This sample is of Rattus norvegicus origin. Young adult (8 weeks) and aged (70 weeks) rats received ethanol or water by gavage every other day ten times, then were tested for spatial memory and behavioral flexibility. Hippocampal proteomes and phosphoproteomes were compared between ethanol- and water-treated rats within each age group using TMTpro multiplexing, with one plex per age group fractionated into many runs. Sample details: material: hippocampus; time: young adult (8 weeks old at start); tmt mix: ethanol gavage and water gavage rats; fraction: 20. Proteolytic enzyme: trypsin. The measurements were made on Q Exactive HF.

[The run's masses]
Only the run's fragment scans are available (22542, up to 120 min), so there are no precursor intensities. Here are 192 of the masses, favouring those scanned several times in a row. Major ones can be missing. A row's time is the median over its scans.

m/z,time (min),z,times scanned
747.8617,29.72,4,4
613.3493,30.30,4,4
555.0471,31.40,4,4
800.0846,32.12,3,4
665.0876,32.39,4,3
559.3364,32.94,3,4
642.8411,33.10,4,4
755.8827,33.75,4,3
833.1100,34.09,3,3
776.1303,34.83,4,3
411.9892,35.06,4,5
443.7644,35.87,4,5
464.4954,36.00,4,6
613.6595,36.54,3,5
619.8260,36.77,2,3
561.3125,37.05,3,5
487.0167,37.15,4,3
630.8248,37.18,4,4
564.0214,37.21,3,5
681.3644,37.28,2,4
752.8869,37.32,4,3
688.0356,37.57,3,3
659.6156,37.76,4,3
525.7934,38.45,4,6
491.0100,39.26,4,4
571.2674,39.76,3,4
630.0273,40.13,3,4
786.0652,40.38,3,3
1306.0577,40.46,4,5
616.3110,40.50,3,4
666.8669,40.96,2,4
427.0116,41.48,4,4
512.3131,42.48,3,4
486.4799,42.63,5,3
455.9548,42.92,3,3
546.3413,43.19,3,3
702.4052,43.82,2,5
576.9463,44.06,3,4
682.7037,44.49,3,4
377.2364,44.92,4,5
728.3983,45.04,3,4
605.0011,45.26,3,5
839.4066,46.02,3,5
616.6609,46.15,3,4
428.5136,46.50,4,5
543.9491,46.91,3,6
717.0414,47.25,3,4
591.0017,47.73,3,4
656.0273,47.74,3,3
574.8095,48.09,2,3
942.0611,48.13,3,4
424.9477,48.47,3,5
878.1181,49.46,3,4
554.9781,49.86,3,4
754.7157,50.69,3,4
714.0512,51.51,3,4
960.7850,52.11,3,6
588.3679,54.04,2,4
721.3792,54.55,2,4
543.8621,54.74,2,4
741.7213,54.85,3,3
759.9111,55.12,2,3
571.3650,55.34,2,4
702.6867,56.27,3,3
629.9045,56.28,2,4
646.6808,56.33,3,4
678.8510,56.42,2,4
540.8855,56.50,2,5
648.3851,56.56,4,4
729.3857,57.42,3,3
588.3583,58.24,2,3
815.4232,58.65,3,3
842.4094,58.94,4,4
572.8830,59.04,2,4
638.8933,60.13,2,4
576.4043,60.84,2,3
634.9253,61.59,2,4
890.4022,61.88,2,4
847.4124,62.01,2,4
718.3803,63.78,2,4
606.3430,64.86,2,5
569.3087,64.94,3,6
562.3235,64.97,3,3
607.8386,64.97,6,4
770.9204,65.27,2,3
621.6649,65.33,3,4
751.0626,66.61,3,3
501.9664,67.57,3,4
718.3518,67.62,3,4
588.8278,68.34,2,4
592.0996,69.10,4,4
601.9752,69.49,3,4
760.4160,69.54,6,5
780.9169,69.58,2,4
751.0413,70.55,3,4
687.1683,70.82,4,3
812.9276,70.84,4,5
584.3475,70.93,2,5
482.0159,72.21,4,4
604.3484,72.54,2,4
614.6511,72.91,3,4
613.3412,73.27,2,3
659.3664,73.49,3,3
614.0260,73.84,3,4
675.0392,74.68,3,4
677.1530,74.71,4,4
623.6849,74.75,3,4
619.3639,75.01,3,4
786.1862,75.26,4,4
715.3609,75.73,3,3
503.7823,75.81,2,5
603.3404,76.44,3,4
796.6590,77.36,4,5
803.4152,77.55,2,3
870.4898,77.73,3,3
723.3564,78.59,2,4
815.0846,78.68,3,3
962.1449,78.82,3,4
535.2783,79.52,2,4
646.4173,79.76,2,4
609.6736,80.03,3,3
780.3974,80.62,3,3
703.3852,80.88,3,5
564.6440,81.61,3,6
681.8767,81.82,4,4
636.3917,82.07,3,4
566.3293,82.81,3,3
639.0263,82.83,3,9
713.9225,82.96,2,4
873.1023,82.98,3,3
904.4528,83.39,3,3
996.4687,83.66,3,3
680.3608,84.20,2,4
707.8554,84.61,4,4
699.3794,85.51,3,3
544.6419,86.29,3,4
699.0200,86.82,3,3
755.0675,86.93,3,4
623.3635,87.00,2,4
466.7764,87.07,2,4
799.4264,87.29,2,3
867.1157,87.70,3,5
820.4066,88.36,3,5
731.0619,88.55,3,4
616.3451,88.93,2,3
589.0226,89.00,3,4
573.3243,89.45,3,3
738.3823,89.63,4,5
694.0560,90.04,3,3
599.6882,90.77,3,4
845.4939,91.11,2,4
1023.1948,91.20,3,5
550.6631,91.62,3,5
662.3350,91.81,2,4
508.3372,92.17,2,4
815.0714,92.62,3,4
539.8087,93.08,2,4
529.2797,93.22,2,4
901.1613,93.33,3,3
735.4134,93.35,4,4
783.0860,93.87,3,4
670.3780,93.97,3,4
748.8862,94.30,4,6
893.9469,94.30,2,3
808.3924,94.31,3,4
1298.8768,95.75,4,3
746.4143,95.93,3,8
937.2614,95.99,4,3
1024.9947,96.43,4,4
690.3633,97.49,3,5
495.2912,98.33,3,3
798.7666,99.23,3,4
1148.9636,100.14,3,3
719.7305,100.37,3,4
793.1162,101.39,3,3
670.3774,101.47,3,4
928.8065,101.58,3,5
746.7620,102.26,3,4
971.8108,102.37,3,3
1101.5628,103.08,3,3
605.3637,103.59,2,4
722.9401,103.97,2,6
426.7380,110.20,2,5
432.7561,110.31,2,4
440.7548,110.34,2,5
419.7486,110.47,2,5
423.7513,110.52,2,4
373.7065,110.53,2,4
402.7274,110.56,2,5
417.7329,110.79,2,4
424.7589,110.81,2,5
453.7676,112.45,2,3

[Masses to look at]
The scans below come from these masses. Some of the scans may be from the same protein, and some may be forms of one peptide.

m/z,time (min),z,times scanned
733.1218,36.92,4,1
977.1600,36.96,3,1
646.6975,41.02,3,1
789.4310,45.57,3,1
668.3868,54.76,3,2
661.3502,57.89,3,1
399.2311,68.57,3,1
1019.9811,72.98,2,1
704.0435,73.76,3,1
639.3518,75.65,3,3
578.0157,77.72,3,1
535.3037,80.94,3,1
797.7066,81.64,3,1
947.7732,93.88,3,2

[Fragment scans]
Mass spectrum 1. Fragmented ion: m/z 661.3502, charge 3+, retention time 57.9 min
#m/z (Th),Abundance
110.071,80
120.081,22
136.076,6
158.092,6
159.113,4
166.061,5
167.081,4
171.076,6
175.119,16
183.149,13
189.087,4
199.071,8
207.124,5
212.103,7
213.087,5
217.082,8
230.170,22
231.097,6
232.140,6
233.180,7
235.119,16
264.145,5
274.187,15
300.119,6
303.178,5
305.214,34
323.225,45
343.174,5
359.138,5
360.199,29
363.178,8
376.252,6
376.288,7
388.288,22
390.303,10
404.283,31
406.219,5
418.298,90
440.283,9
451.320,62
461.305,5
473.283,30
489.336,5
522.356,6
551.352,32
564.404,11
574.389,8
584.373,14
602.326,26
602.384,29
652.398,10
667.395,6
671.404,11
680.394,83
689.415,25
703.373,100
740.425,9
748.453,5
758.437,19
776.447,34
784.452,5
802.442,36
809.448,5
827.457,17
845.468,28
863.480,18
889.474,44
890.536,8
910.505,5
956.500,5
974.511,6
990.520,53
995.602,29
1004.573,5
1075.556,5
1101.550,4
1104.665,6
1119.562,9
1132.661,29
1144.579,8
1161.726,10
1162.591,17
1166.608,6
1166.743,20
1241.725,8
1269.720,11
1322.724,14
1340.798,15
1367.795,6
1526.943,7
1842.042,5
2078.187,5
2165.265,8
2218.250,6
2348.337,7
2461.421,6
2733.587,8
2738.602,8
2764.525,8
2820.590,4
Suggested sequence: (+304.21)-LPSSSSETSVTELGAGR - 99%
Protein: Tectonin beta-propeller repeat containing 2 (Tecpr2, A0ABK0LI88)
Ions assigned: y1-NH3 158.092, int. TS-H2O 171.076, y1 175.119, int. TS 189.087, int. SE-H2O 199.071, int. ET-H2O 213.087, int. SE 217.082, int. ET 231.097, y2 232.140, y3 303.178, cleaved tag 305.214, y4-NH3 343.174, y4 360.199, a1 390.303, b1 418.298, y5 473.283, a3 574.389, b3-H2O 584.373, y6 602.326, b3 602.384, b4-H2O 671.404, b4 689.415, y7 703.373, a5 748.453, b5-H2O 758.437, b5 776.447, y8 802.442, b6-H2O 845.468, b6 863.480, y9 889.474, b7-H2O 974.511, y10 990.520, b8-H2O 1075.556, y11-H2O 1101.550, y11 1119.562, b9-H2O 1162.591

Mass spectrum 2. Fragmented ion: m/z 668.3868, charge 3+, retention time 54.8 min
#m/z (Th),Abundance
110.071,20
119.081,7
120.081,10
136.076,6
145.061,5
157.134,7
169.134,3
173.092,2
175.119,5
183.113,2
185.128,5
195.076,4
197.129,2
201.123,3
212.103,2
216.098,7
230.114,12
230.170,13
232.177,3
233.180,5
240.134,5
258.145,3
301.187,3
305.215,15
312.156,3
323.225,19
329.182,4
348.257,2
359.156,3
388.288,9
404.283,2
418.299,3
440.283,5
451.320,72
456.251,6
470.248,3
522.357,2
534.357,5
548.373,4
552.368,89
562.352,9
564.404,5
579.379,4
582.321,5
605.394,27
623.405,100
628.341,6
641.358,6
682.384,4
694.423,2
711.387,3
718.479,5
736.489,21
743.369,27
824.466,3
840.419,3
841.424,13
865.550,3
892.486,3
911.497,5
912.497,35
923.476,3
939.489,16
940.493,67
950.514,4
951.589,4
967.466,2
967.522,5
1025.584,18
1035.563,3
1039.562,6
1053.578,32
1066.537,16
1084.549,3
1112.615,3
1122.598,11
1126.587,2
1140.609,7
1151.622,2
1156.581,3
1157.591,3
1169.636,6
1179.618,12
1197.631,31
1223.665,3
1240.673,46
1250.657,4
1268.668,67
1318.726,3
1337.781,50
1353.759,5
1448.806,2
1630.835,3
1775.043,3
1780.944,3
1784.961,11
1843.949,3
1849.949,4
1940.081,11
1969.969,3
Suggested sequence: TQELRDPVLSGAIATK(+304.21) - 99%
Protein: Choline/ethanolamine kinase (Chkb, O54783)
Ions assigned: b2-H2O 212.103, int. SGA 216.098, b2 230.114, int. LSG-H2O 240.134, int. LSG 258.145, cleaved tag 305.215, int. DPV 312.156, int. LSGA 329.182, b3 359.156, y1 451.320, b8++ 470.248, y2-H2O 534.357, y2 552.368, y3-H2O 605.394, y3 623.405, b5 628.341, y4-H2O 718.479, y4 736.489, b6 743.369, b7 840.419, a8 911.497, b8 939.489, y7 951.589

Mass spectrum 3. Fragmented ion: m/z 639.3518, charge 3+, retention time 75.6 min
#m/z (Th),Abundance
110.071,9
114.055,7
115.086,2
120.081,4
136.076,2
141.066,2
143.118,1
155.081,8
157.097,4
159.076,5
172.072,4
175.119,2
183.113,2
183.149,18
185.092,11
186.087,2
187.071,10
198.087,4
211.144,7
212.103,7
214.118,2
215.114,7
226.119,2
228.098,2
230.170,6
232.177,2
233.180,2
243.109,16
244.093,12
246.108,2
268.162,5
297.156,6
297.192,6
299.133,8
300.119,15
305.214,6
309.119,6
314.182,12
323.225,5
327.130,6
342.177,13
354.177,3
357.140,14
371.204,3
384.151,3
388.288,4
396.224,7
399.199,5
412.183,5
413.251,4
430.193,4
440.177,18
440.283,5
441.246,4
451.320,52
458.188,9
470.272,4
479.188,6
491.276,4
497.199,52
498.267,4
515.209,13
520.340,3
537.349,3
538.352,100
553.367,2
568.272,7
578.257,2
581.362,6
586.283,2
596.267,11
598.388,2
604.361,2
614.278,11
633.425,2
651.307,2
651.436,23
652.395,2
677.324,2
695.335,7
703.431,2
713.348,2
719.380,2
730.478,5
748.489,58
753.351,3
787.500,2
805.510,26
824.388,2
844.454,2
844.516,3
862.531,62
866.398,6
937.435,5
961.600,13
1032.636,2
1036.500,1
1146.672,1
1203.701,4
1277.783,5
Suggested sequence: (+42.01)-AADGTGVVGGGAVGGPLSK(+304.21) - 99%
Protein: Choline/ethanolamine kinase (Chkb, O54783)
Ions assigned: b1 114.055, int. GT-H2O 141.066, int. GP 155.081, a2 157.097, int. GT 159.076, int. GGG 172.072, int. PL-CO 183.149, b2 185.092, int. GGA 186.087, int. AD 187.071, int. PL 211.144, int. GGP 212.103, int. VGG 214.118, int. GGGA 243.109, int. ADG 244.093, b3 300.119, cleaved tag 305.214, b4 357.140, a5 430.193, b5-H2O 440.177, y1 451.320, b5 458.188, b6-H2O 497.199, b6 515.209, y2-H2O 520.340, y2 538.352, a7 586.283, b7-H2O 596.267, b7 614.278, y3-H2O 633.425, y3 651.436, b8-H2O 695.335, b8 713.348, y4-H2O 730.478, y4 748.489, y5-H2O 787.500, y5 805.510, y6-H2O 844.516, y6 862.531, b11-H2O 866.398, b12-H2O 937.435, y7 961.600, y8 1032.636, b13-H2O 1036.500, y10 1146.672, y11 1203.701

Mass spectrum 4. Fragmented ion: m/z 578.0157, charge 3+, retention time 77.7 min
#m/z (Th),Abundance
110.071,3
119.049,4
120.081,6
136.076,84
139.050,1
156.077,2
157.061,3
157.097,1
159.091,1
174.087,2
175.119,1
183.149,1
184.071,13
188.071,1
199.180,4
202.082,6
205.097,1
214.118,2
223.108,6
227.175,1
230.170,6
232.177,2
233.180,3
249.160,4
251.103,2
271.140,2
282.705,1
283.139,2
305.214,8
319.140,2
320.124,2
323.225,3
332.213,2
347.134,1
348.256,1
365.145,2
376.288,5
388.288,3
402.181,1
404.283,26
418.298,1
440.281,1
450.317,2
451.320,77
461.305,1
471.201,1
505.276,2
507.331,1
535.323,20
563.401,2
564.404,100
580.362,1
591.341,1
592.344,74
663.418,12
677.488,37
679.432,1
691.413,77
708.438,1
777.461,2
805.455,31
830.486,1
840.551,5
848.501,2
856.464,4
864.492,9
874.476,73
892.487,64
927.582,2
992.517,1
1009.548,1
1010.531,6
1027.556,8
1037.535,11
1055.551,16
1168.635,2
Suggested sequence: (+304.21)-VMGVNSYILK(+304.21) - 99%
Protein: RCG37273, isoform CRA_a (Uqcc1, M0RAB6)
Ions assigned: Y immonium 136.076, int. GV 157.097, int. NS-CO 174.087, int. NS-H2O 184.071, int. IL-CO 199.180, int. NS 202.082, int. VN 214.118, int. SY-CO 223.108, int. IL 227.175, int. SY 251.103, int. GVN 271.140, y2++ 282.705, cleaved tag 305.214, int. NSY-H2O 347.134, int. NSY 365.145, a1 376.288, int. MGVN 402.181, b1 404.283, y1 451.320, a2 507.331, b2 535.323, y2 564.404, b3 592.344, a4 663.418, y3 677.488, b4 691.413, a5 777.461, b5 805.455, y4 840.551, a6 864.492, b6-H2O 874.476, b6 892.487, y5 927.582, a7 1027.556, b7-H2O 1037.535, b7 1055.551, b8 1168.635

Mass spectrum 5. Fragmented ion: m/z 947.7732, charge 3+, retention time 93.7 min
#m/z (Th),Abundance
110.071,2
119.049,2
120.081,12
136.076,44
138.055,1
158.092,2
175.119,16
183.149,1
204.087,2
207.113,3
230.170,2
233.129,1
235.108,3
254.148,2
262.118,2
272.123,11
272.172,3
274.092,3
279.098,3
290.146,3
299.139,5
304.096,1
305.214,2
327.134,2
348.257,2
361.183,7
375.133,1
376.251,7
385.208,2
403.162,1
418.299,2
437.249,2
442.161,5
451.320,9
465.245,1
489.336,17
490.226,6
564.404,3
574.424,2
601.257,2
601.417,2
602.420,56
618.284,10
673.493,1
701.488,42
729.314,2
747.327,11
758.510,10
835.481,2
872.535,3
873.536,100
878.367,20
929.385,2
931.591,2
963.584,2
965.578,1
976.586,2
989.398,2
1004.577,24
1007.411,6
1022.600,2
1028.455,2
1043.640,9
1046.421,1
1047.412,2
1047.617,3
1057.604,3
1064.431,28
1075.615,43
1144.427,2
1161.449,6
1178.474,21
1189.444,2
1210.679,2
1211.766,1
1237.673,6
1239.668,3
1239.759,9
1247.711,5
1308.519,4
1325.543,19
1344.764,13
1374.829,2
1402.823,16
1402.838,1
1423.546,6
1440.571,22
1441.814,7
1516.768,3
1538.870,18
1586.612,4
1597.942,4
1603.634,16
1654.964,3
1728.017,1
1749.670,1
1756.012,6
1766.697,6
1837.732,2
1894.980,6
Suggested sequence: (+304.21)-ALLVGDMAYYDFNGEMEQEADR - 99%
Protein: Beta-adducin (Add2, Q05764)
Ions assigned: F immonium 120.081, Y immonium 136.076, y1-NH3 158.092, y1 175.119, int. AY-CO 207.113, int. AY 235.108, int. FN 262.118, int. VGD 272.123, int. YD 279.098, y2 290.146, int. YY-CO 299.139, int. GDM 304.096, cleaved tag 305.214, int. YY 327.134, a1 348.257, y3 361.183, int. GDMA 375.133, b1 376.251, int. LVGD 385.208, int. VGDM 403.162, int. YYD 442.161, b2 489.336, y4 490.226, a3 574.424, y5-NH3 601.257, b3 602.420, y5 618.284, a4 673.493, b4 701.488, y6-H2O 729.314, y6 747.327, b5 758.510, b6 873.536, y7 878.367, a7 976.586, y8-H2O 989.398, b7 1004.577, y8 1007.411, y9-H2O 1046.421, y9-NH3 1047.412, a8 1047.617, b8-H2O 1057.604, y9 1064.431, b8 1075.615, y10-NH3 1161.449, y10 1178.474, y11-NH3 1308.519, y11 1325.543, y12-NH3 1423.546, y12 1440.571, b11 1516.768, y13-NH3 1586.612, y13 1603.634, y14-NH3 1749.670, y14 1766.697, y15 1837.732

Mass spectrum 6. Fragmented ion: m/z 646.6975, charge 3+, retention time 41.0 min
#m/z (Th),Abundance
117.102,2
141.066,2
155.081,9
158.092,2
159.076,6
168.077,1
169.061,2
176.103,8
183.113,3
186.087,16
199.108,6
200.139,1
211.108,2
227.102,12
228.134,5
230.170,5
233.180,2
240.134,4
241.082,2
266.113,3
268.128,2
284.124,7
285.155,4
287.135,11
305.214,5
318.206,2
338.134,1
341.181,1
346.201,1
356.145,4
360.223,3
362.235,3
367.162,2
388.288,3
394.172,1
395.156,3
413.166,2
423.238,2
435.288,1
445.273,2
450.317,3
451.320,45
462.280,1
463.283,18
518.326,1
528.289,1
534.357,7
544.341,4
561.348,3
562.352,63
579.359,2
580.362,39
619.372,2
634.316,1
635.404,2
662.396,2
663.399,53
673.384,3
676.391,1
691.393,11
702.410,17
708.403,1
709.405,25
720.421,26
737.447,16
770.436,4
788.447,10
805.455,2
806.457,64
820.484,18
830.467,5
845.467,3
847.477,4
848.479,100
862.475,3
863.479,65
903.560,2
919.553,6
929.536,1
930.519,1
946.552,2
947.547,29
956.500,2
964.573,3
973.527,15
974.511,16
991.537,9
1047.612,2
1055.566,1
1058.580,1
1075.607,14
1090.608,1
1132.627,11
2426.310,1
Suggested sequence: (+304.21)-GTVTGQVQGPEEK(+304.21) - 99%
Protein: Acylphosphatase-2 (Acyp2, P35745)
Ions assigned: int. TG-H2O 141.066, int. GP 155.081, int. GQ-CO 158.092, int. TG 159.076, int. GQ 186.087, int. PE-CO 199.108, int. QV-CO 200.139, int. PE 227.102, int. QV 228.134, int. GPE-H2O 266.113, int. GPE 284.124, int. GQV 285.155, int. TGQ 287.135, cleaved tag 305.214, int. PEE-H2O 338.134, y3-H2O++ 346.201, int. PEE 356.145, b1 362.235, int. GPEE 413.166, y5-H2O++ 423.238, a2 435.288, b2-H2O 445.273, y1 451.320, b2 463.283, a3 534.357, b3-H2O 544.341, b3 562.352, y2 580.362, a4 635.404, b4 663.399, y3-H2O 691.393, b5-H2O 702.410, y3 709.405, b5 720.421, y4-H2O 788.447, y4 806.457, a6 820.484, b6-H2O 830.467, y5-H2O 845.467, b6 848.479, y5 863.479, a7 919.553, b7-H2O 929.536, b7-NH3 930.519, b7 947.547, y6-H2O 973.527, y6-NH3 974.511, y6 991.537, a8 1047.612, b8-NH3 1058.580, b8 1075.607, y7 1090.608, b9 1132.627

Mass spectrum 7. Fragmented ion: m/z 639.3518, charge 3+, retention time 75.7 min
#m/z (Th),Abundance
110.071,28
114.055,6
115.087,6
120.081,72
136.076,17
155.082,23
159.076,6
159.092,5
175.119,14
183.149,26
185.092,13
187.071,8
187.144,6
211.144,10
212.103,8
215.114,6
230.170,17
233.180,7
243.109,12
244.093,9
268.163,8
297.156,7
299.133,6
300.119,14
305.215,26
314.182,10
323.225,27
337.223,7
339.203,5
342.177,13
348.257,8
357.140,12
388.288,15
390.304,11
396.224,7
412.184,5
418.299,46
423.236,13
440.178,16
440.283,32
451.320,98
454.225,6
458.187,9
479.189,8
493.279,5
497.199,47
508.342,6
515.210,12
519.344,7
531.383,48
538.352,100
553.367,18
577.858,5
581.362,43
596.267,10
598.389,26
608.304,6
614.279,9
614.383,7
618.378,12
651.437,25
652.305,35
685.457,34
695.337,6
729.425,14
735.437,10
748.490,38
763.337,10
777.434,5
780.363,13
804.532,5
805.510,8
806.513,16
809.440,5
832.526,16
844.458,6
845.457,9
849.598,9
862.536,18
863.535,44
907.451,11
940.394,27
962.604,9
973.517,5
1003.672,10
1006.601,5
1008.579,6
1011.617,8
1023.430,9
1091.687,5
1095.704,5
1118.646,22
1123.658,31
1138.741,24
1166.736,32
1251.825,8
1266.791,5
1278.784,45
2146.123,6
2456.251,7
Same precursor as scan 3 and at about the same time. The peaks in common include that scan's b6, b7, y1, y2, y3, y4, y5 and y6.
Suggested sequence: (+42.01)-AADGTGVVGGGAVGGPLSK(+304.21) - 99%
Protein: Choline/ethanolamine kinase (Chkb, O54783)
Ions assigned: b1 114.055, b2 185.092, int. GGP 212.103, int. GGGA 243.109, int. ADG 244.093, int. GPL 268.163, b3 300.119, cleaved tag 305.215, b4 357.140, b5-H2O 440.178, y1 451.320, b5 458.187, b6-H2O 497.199, b6 515.210, y2 538.352, b7-H2O 596.267, b7 614.279, y3 651.437, b8-H2O 695.337, y4 748.490, y5 805.510, y6 862.536

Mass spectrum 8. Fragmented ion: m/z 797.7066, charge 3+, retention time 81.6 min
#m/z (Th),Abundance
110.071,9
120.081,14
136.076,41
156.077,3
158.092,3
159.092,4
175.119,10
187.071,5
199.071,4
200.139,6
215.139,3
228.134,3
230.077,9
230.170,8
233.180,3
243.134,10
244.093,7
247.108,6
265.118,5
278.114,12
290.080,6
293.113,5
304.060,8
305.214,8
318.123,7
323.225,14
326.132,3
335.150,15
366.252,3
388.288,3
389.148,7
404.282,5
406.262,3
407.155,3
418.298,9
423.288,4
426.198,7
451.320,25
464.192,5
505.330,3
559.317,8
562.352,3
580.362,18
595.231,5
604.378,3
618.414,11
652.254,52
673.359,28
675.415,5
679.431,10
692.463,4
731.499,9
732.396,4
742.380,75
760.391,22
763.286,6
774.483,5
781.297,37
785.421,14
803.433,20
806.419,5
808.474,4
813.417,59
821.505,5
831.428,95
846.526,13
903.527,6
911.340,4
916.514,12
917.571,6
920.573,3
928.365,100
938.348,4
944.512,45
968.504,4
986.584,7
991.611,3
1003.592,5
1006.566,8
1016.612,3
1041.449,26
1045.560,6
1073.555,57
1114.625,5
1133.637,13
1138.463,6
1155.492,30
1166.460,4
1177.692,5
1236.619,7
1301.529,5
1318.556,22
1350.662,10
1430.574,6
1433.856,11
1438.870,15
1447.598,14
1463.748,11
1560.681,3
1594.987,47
Suggested sequence: (+304.21)-TH(+15.99)NSALEYNIFEGMEC(+57.02)R - 90%
Protein: Dihydropyrimidinase-related protein 2 (Dpysl2, P47942)
Ions assigned: H immonium 110.071, F immonium 120.081, Y immonium 136.076, y1-NH3 158.092, y1 175.119, int. EG 187.071, int. NI-CO 200.139, int. LE-CO 215.139, int. NI 228.134, int. LE 243.134, int. EY-CO 265.118, int. YN 278.114, int. EC(+57.02) 290.080, int. EY 293.113, cleaved tag 305.214, y2-NH3 318.123, y2 335.150, int. EYN-H2O 389.148, b1 406.262, int. EYN 407.155, y3 464.192, b2 559.317, y4 595.231, y5 652.254, b3 673.359, a4 732.396, b4-H2O 742.380, b4 760.391, y6-H2O 763.286, y6 781.297, a5 803.433, b5-H2O 813.417, b5 831.428, y7-NH3 911.340, a6 916.514, y7 928.365, b6 944.512, y8 1041.449, a7 1045.560, b7 1073.555, y9-NH3 1138.463, y9 1155.492, b8 1236.619, y10-NH3 1301.529, y10 1318.556, b9 1350.662, y11-NH3 1430.574, y11 1447.598, b10 1463.748, y12 1560.681

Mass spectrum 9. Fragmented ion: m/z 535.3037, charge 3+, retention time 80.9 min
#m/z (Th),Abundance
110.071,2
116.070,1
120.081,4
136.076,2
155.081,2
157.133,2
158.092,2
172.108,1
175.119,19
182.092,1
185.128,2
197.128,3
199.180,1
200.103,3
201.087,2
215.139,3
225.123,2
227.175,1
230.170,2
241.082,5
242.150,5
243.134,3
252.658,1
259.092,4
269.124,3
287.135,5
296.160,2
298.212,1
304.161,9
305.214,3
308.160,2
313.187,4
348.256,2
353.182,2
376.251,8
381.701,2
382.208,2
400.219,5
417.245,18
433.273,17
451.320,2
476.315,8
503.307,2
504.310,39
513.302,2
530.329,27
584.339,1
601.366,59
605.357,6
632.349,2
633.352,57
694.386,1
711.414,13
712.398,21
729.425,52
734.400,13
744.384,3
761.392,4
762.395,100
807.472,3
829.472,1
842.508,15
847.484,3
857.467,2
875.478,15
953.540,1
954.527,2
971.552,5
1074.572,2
Suggested sequence: (+304.21)-AGAEELQALLER - 99%
Protein: E3 ubiquitin-protein ligase (Ubr3, D4A7F0)
Ions assigned: int. AL-CO 157.133, y1-NH3 158.092, int. QA-CO 172.108, y1 175.119, int. AL 185.128, int. LL-CO 199.180, int. QA 200.103, int. AE 201.087, int. EL-CO 215.139, int. EL-H2O 225.123, int. LL 227.175, int. EE-H2O 241.082, int. LQ 242.150, int. EL 243.134, int. EE 259.092, y2-NH3 287.135, int. ALL 298.212, y2 304.161, cleaved tag 305.214, int. LQA 313.187, a1 348.256, b1 376.251, y3-NH3 400.219, y3 417.245, b2 433.273, a3 476.315, b3 504.310, y4-NH3 513.302, y4 530.329, y5-NH3 584.339, y5 601.366, a4 605.357, b4 633.352, y6-H2O 711.414, y6-NH3 712.398, y6 729.425, a5 734.400, b5-H2O 744.384, b5 762.395, y7 842.508, a6 847.484, b6-H2O 857.467, b6 875.478, y8-H2O 953.540, y8-NH3 954.527, y8 971.552, b8 1074.572

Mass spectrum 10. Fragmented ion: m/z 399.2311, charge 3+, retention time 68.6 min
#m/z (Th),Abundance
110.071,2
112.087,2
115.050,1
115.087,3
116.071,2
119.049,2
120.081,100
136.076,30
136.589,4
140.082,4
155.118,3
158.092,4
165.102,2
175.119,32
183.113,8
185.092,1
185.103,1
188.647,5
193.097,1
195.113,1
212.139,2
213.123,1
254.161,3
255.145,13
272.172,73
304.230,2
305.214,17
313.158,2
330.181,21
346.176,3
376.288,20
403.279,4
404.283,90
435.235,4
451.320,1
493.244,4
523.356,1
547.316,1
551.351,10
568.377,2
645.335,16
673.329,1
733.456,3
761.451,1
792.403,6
Suggested sequence: (+304.21)-VFN(-17.03)LYPR - 65%
Protein: Dihydropyrimidinase-related protein 2 (Dpysl2, P47942), if the peptide is right
Ions assigned: R-NH3 immonium 112.087, F immonium 120.081, Y immonium 136.076, y2++ 136.589, y1-NH3 158.092, y1 175.119, y2-H2O 254.161, y2-NH3 255.145, y2 272.172, cleaved tag 305.214, a1 376.288, b1 404.283, y3 435.235, a2 523.356, b2 551.351, y5 645.335, a4 733.456, b4 761.451, y6 792.403

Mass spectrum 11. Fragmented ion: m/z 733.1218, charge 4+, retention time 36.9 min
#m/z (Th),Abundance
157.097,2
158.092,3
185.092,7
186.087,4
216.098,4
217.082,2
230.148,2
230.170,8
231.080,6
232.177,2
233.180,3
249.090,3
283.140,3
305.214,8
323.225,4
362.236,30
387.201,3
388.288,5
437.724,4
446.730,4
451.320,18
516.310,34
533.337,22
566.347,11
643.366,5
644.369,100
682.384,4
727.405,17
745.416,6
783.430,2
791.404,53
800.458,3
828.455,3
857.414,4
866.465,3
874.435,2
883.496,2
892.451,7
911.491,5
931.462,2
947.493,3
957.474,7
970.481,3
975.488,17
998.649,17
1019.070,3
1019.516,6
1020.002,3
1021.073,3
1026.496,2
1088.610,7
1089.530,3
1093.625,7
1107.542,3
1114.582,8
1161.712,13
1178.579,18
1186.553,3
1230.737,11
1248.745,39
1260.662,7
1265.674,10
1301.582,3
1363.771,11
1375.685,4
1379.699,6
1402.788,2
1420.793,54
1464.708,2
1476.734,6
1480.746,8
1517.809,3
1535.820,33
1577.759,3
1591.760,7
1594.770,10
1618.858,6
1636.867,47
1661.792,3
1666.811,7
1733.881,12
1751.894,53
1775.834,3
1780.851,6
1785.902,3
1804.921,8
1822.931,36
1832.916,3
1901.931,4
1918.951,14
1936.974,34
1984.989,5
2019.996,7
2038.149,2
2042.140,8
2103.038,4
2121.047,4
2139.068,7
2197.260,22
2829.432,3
Suggested sequence: (+304.21)-GPGQM(+15.99)TTNADTDGDSYK(+304.21)DK(+304.21) - 99%
Protein: Beta-adducin (Add2, Q05764)
Ions assigned: int. GQ-CO 158.092, int. GQ 186.087, int. TN 216.098, int. DT 217.082, int. M(+15.99)T-H2O 231.080, int. M(+15.99)T 249.090, int. PGQ 283.140, cleaved tag 305.214, b1 362.236, y1 451.320, b3 516.310, y2 566.347, b4 644.369, y6++ 682.384, b5-CH4SO 727.405, b5 791.404, b6-CH4SO 828.455, b6-H2O 874.435, b6 892.451, b7-H2O 975.488, y3 998.649, y13++ 1019.516, b8-H2O 1089.530, b8 1107.542, b9-CH4SO 1114.582, y4 1161.712, b9 1178.579, y5-H2O 1230.737, y5 1248.745, y6 1363.771, y7-H2O 1402.788, y7 1420.793, y8-H2O 1517.809, y8 1535.820, y9-H2O 1618.858, y9 1636.867, y10-H2O 1733.881, y10 1751.894, y11-H2O 1804.921, y11 1822.931, y12-H2O 1918.951, y12 1936.974, y13-H2O 2019.996, y14-H2O 2121.047, y14 2139.068

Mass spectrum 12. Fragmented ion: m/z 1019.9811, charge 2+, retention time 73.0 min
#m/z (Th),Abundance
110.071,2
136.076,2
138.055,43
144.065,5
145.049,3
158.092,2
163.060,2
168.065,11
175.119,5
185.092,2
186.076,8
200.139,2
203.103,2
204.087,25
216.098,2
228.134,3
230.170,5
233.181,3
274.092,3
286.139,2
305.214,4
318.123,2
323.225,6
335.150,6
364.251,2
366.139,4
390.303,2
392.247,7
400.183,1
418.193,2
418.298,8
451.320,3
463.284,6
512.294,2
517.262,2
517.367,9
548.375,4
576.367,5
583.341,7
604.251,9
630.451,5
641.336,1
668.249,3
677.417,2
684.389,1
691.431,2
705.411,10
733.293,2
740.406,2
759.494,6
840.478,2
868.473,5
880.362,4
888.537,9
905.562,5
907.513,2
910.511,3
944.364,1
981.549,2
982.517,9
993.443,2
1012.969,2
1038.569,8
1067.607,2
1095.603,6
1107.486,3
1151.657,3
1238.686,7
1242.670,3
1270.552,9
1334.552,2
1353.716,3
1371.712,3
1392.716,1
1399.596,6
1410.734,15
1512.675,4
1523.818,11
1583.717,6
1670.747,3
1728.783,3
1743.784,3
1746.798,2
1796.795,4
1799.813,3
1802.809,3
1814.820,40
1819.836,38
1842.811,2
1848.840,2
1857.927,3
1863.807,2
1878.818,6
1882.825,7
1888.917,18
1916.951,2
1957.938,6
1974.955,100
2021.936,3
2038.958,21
Suggested sequence: (+304.21)-SALEYNIFEGM(+15.99)EC(+57.02)R - 90%
Protein: Dihydropyrimidinase-related protein 2 (Dpysl2, P47942)
Ions assigned: Y immonium 136.076, y1-NH3 158.092, y1 175.119, cleaved tag 305.214, y2-NH3 318.123, y2 335.150, a1 364.251, b1 392.247, b2 463.284, a3 548.375, b3 576.367, y5-CH4SO 604.251, y5 668.249, a4 677.417, b4 705.411, y6-CH4SO 733.293, a5 840.478, b5 868.473, y7-CH4SO 880.362, y7 944.364, b6 982.517, y8-CH4SO 993.443, a7 1067.607, b7 1095.603, y9-CH4SO 1107.486, b8 1242.670, y10-CH4SO 1270.552, y10 1334.552, b9 1371.712, y11-CH4SO 1399.596, b10-H2O 1410.734, y12-CH4SO 1512.675, y13-CH4SO 1583.717, parent 2038.958

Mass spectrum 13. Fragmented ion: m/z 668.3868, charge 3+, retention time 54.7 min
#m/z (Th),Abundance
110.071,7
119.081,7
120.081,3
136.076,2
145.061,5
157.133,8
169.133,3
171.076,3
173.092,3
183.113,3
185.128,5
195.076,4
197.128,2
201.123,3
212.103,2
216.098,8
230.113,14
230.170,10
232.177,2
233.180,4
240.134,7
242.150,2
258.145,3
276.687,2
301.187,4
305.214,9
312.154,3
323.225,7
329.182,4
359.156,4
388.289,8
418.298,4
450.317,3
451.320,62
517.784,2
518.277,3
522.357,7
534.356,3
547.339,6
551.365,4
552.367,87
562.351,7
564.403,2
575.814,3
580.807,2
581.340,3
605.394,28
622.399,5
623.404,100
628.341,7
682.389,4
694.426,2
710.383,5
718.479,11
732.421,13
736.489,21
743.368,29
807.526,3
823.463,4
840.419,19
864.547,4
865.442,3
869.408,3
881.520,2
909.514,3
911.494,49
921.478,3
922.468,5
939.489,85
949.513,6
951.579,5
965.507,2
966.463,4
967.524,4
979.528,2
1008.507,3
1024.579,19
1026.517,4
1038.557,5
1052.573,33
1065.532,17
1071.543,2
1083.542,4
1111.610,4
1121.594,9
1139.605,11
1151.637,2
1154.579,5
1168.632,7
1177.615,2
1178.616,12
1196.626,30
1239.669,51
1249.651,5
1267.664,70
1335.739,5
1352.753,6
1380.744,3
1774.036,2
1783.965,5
Same precursor as scan 2 and at about the same time. Shared peaks include scan 2's b6, b7, b8, y1, y2, y3, y4 and y7.
Suggested sequence: TQELRDPVLSGAIATK(+304.21) - 99%
Protein: Choline/ethanolamine kinase (Chkb, O54783)
Ions assigned: int. SG 145.061, int. AI-CO 157.133, int. PV-CO 169.133, int. AT 173.092, int. LS-H2O 183.113, int. AI 185.128, int. PV 197.128, int. LS 201.123, b2-H2O 212.103, int. SGA 216.098, b2 230.113, int. LSG-H2O 240.134, int. GAI 242.150, int. LSG 258.145, y2++ 276.687, cleaved tag 305.214, int. DPV 312.154, int. LSGA 329.182, b3 359.156, y1 451.320, b9-H2O++ 517.784, b9-NH3++ 518.277, y2-H2O 534.356, y2 552.367, y3-H2O 605.394, y3 623.404, b5 628.341, y4-H2O 718.479, y4 736.489, b6 743.368, y5 807.526, b7 840.419, y6 864.547, a8 911.494, b8-H2O 921.478, b8-NH3 922.468, b8 939.489, y7 951.579, a9 1024.579, b9 1052.573, a10 1111.610, b10-H2O 1121.594, b10 1139.605, a11 1168.632, b11-H2O 1178.616, b11 1196.626, a12 1239.669, b12-H2O 1249.651, b12 1267.664, a13 1352.753, b13 1380.744, y14 1774.036

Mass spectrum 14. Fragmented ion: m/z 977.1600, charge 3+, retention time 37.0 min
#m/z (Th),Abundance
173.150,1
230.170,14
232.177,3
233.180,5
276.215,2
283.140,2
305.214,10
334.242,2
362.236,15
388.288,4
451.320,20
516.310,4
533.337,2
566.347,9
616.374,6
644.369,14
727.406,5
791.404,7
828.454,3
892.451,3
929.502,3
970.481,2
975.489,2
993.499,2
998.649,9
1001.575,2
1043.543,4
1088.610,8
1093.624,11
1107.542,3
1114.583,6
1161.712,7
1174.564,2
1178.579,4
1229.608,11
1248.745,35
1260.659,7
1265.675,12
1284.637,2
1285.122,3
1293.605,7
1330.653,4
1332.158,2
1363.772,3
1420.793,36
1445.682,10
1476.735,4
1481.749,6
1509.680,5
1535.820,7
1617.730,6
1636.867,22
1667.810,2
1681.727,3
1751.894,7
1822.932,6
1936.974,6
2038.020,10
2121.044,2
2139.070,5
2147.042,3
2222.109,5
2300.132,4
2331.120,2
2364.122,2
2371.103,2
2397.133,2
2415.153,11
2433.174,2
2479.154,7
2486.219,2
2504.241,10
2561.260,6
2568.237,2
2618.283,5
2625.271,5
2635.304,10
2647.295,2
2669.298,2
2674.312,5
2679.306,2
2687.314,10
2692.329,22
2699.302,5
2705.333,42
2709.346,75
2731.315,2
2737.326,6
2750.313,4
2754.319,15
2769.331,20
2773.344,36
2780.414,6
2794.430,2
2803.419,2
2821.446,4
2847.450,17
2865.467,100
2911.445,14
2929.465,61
Same neutral mass as scan 11, at another charge and at about the same time. Shared peaks include scan 11's y6, y7, y8, y9, y10, y11, y12 and y14.
Suggested sequence: (+304.21)-GPGQM(+15.99)TTNADTDGDSYK(+304.21)DK(+304.21) - 99%
Protein: Beta-adducin (Add2, Q05764)
Ions assigned: int. PGQ 283.140, cleaved tag 305.214, a1 334.242, b1 362.236, y1 451.320, b3 516.310, y2 566.347, a4 616.374, b4 644.369, b5-CH4SO 727.406, b5 791.404, b6-CH4SO 828.454, b6 892.451, b7-CH4SO 929.502, b7-H2O 975.489, b7 993.499, y3 998.649, b8-CH4SO 1043.543, b8 1107.542, b9-CH4SO 1114.583, y4 1161.712, b9 1178.579, b10-CH4SO 1229.608, y5 1248.745, b10 1293.605, b11-CH4SO 1330.653, y6 1363.772, y7 1420.793, b12-CH4SO 1445.682, b12 1509.680, y8 1535.820, b14-CH4SO 1617.730, y9 1636.867, b14 1681.727, y10 1751.894, y11 1822.932, y12 1936.974, y13 2038.020, y14-H2O 2121.044, y14 2139.070, y15-CH4SO 2222.109, b17-CH4SO 2300.132, b17 2364.122, y16-NH3 2397.133, b18-CH4SO 2415.153, b18 2479.154, y18-CH4SO 2504.241, y18 2568.237, parent 2929.465

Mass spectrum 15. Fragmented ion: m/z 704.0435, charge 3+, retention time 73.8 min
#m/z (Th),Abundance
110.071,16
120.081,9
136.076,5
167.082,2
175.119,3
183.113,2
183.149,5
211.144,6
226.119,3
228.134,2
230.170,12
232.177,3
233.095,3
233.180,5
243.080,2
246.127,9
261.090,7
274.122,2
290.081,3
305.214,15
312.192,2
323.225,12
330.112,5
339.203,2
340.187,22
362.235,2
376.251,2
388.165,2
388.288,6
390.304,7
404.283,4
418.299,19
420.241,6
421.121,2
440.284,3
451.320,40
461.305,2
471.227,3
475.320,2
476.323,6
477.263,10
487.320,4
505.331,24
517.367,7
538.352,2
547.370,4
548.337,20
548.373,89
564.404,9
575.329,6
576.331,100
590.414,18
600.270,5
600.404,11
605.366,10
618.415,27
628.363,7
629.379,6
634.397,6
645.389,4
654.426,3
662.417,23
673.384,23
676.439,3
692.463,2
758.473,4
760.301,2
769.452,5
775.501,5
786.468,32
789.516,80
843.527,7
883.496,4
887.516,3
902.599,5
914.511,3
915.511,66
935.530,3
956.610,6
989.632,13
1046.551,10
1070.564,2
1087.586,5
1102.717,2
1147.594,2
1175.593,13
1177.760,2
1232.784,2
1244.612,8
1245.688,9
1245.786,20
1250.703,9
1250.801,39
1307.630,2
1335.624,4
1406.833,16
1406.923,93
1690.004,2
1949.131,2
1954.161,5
Suggested sequence: (+304.21)-DGVPLEMEC(+57.02)INPK(+304.21) - 99%
Protein: Copine-2 (Cpne2, F1M1L9)
Ions assigned: cleaved tag 305.214, int. PLE 340.187, int. C(+57.02)IN 388.165, b1 420.241, int. MEC(+57.02) 421.121, y1 451.320, int. PLEM 471.227, b2 477.263, a3 548.337, y2 548.373, b3 576.331, int. PLEME 600.270, y3-NH3 645.389, y3 662.417, b4 673.384, y4-NH3 758.473, int. PLEMEC(+57.02) 760.301, y4 775.501, b5 786.468, a6 887.516, b6 915.511, y5 935.530, b7 1046.551, a8 1147.594, b8 1175.593, y8-NH3 1307.630, b9 1335.624

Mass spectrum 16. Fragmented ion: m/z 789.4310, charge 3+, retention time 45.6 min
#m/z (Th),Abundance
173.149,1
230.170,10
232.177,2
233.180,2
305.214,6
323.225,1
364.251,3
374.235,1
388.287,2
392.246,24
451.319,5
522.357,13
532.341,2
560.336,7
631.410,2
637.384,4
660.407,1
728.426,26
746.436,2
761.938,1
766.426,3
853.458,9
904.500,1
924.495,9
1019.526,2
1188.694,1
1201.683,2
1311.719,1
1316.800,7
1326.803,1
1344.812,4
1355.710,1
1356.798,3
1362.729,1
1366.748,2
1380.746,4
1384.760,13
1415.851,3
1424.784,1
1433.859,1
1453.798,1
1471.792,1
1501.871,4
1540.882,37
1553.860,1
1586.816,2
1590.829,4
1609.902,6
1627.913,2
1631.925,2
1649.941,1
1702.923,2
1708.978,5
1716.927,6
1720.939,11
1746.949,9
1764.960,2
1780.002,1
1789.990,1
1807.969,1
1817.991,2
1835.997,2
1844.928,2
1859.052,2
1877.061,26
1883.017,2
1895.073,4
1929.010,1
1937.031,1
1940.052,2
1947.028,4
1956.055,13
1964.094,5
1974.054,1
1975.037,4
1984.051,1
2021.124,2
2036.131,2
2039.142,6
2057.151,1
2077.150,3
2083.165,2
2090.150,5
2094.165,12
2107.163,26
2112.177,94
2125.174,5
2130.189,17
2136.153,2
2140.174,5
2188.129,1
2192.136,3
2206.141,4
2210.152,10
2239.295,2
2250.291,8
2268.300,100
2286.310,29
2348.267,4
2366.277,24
Suggested sequence: (+304.21)-SPAVSPS(+79.97)K(+304.21)ASEDAK(+304.21) - 70%; (+304.21)-SPAVS(+79.97)PSK(+304.21)ASEDAK(+304.21) - 25%
Too few site-determining ions to place the modification firmly.
Protein: Beta-adducin (Add2, Q05764)
Ions assigned (top candidate): cleaved tag 305.214, a1 364.251, b1 392.246, y1 451.319, y2 522.357, a3 532.341, b3 560.336, y3 637.384, b5-H2O 728.426, b5 746.436, y9-H3PO4++ 761.938, y4 766.426, y5 853.458, y6 924.495, b8-H3PO4 1344.812, y7 1356.798, b9-H3PO4 1415.851, b8-H2O 1424.784, y10-H3PO4 1609.902, b11-H3PO4 1631.925, y11-H3PO4 1708.978, b12-H3PO4 1746.949, y12-H3PO4 1780.002, b13-H3PO4 1817.991, b12 1844.928, y13-H3PO4 1877.061, y13 1975.037, parent 2366.277

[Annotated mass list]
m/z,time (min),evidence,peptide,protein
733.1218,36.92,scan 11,(+304.21)-GPGQM(+15.99)TTNADTDGDSYK(+304.21)DK(+304.21),Add2
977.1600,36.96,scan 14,(+304.21)-GPGQM(+15.99)TTNADTDGDSYK(+304.21)DK(+304.21),Add2
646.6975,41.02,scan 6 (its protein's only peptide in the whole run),(+304.21)-GTVTGQVQGPEEK(+304.21),Acyp2 (rests on one peptide)
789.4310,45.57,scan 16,(+304.21)-SPAVSPS(+79.97)K(+304.21)ASEDAK(+304.21) (site uncertain),Add2
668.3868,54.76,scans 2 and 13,TQELRDPVLSGAIATK(+304.21),Chkb
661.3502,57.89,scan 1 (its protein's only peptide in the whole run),(+304.21)-LPSSSSETSVTELGAGR,Tecpr2 (rests on one peptide)
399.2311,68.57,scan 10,(+304.21)-VFN(-17.03)LYPR (uncertain),"Dpysl2, if the peptide is right"
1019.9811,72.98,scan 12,(+304.21)-SALEYNIFEGM(+15.99)EC(+57.02)R,Dpysl2
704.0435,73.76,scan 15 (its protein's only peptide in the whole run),(+304.21)-DGVPLEMEC(+57.02)INPK(+304.21),Cpne2 (rests on one peptide)
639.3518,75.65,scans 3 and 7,(+42.01)-AADGTGVVGGGAVGGPLSK(+304.21),Chkb
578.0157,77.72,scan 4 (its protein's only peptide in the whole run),(+304.21)-VMGVNSYILK(+304.21),Uqcc1 (rests on one peptide)
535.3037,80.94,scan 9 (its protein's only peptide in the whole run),(+304.21)-AGAEELQALLER,Ubr3 (rests on one peptide)
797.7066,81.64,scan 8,(+304.21)-TH(+15.99)NSALEYNIFEGMEC(+57.02)R,Dpysl2
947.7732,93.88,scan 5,(+304.21)-ALLVGDMAYYDFNGEMEQEADR,Add2

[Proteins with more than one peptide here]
- Scans 2, 3, 7 and 13: 2 peptides of Choline/ethanolamine kinase (Chkb, O54783). These scans cover residues 2-20 and 155-170 of its 394 residues.
- Scans 5, 11, 14 and 16: 3 peptides of Beta-adducin (Add2, Q05764). These scans cover residues 250-271, 614-627 and 664-682 of its 725 residues.
- Scans 8 and 12: 2 peptides of Dihydropyrimidinase-related protein 2 (Dpysl2, P47942). These scans cover residues 424-440 of its 572 residues. Scan 10 may belong here too.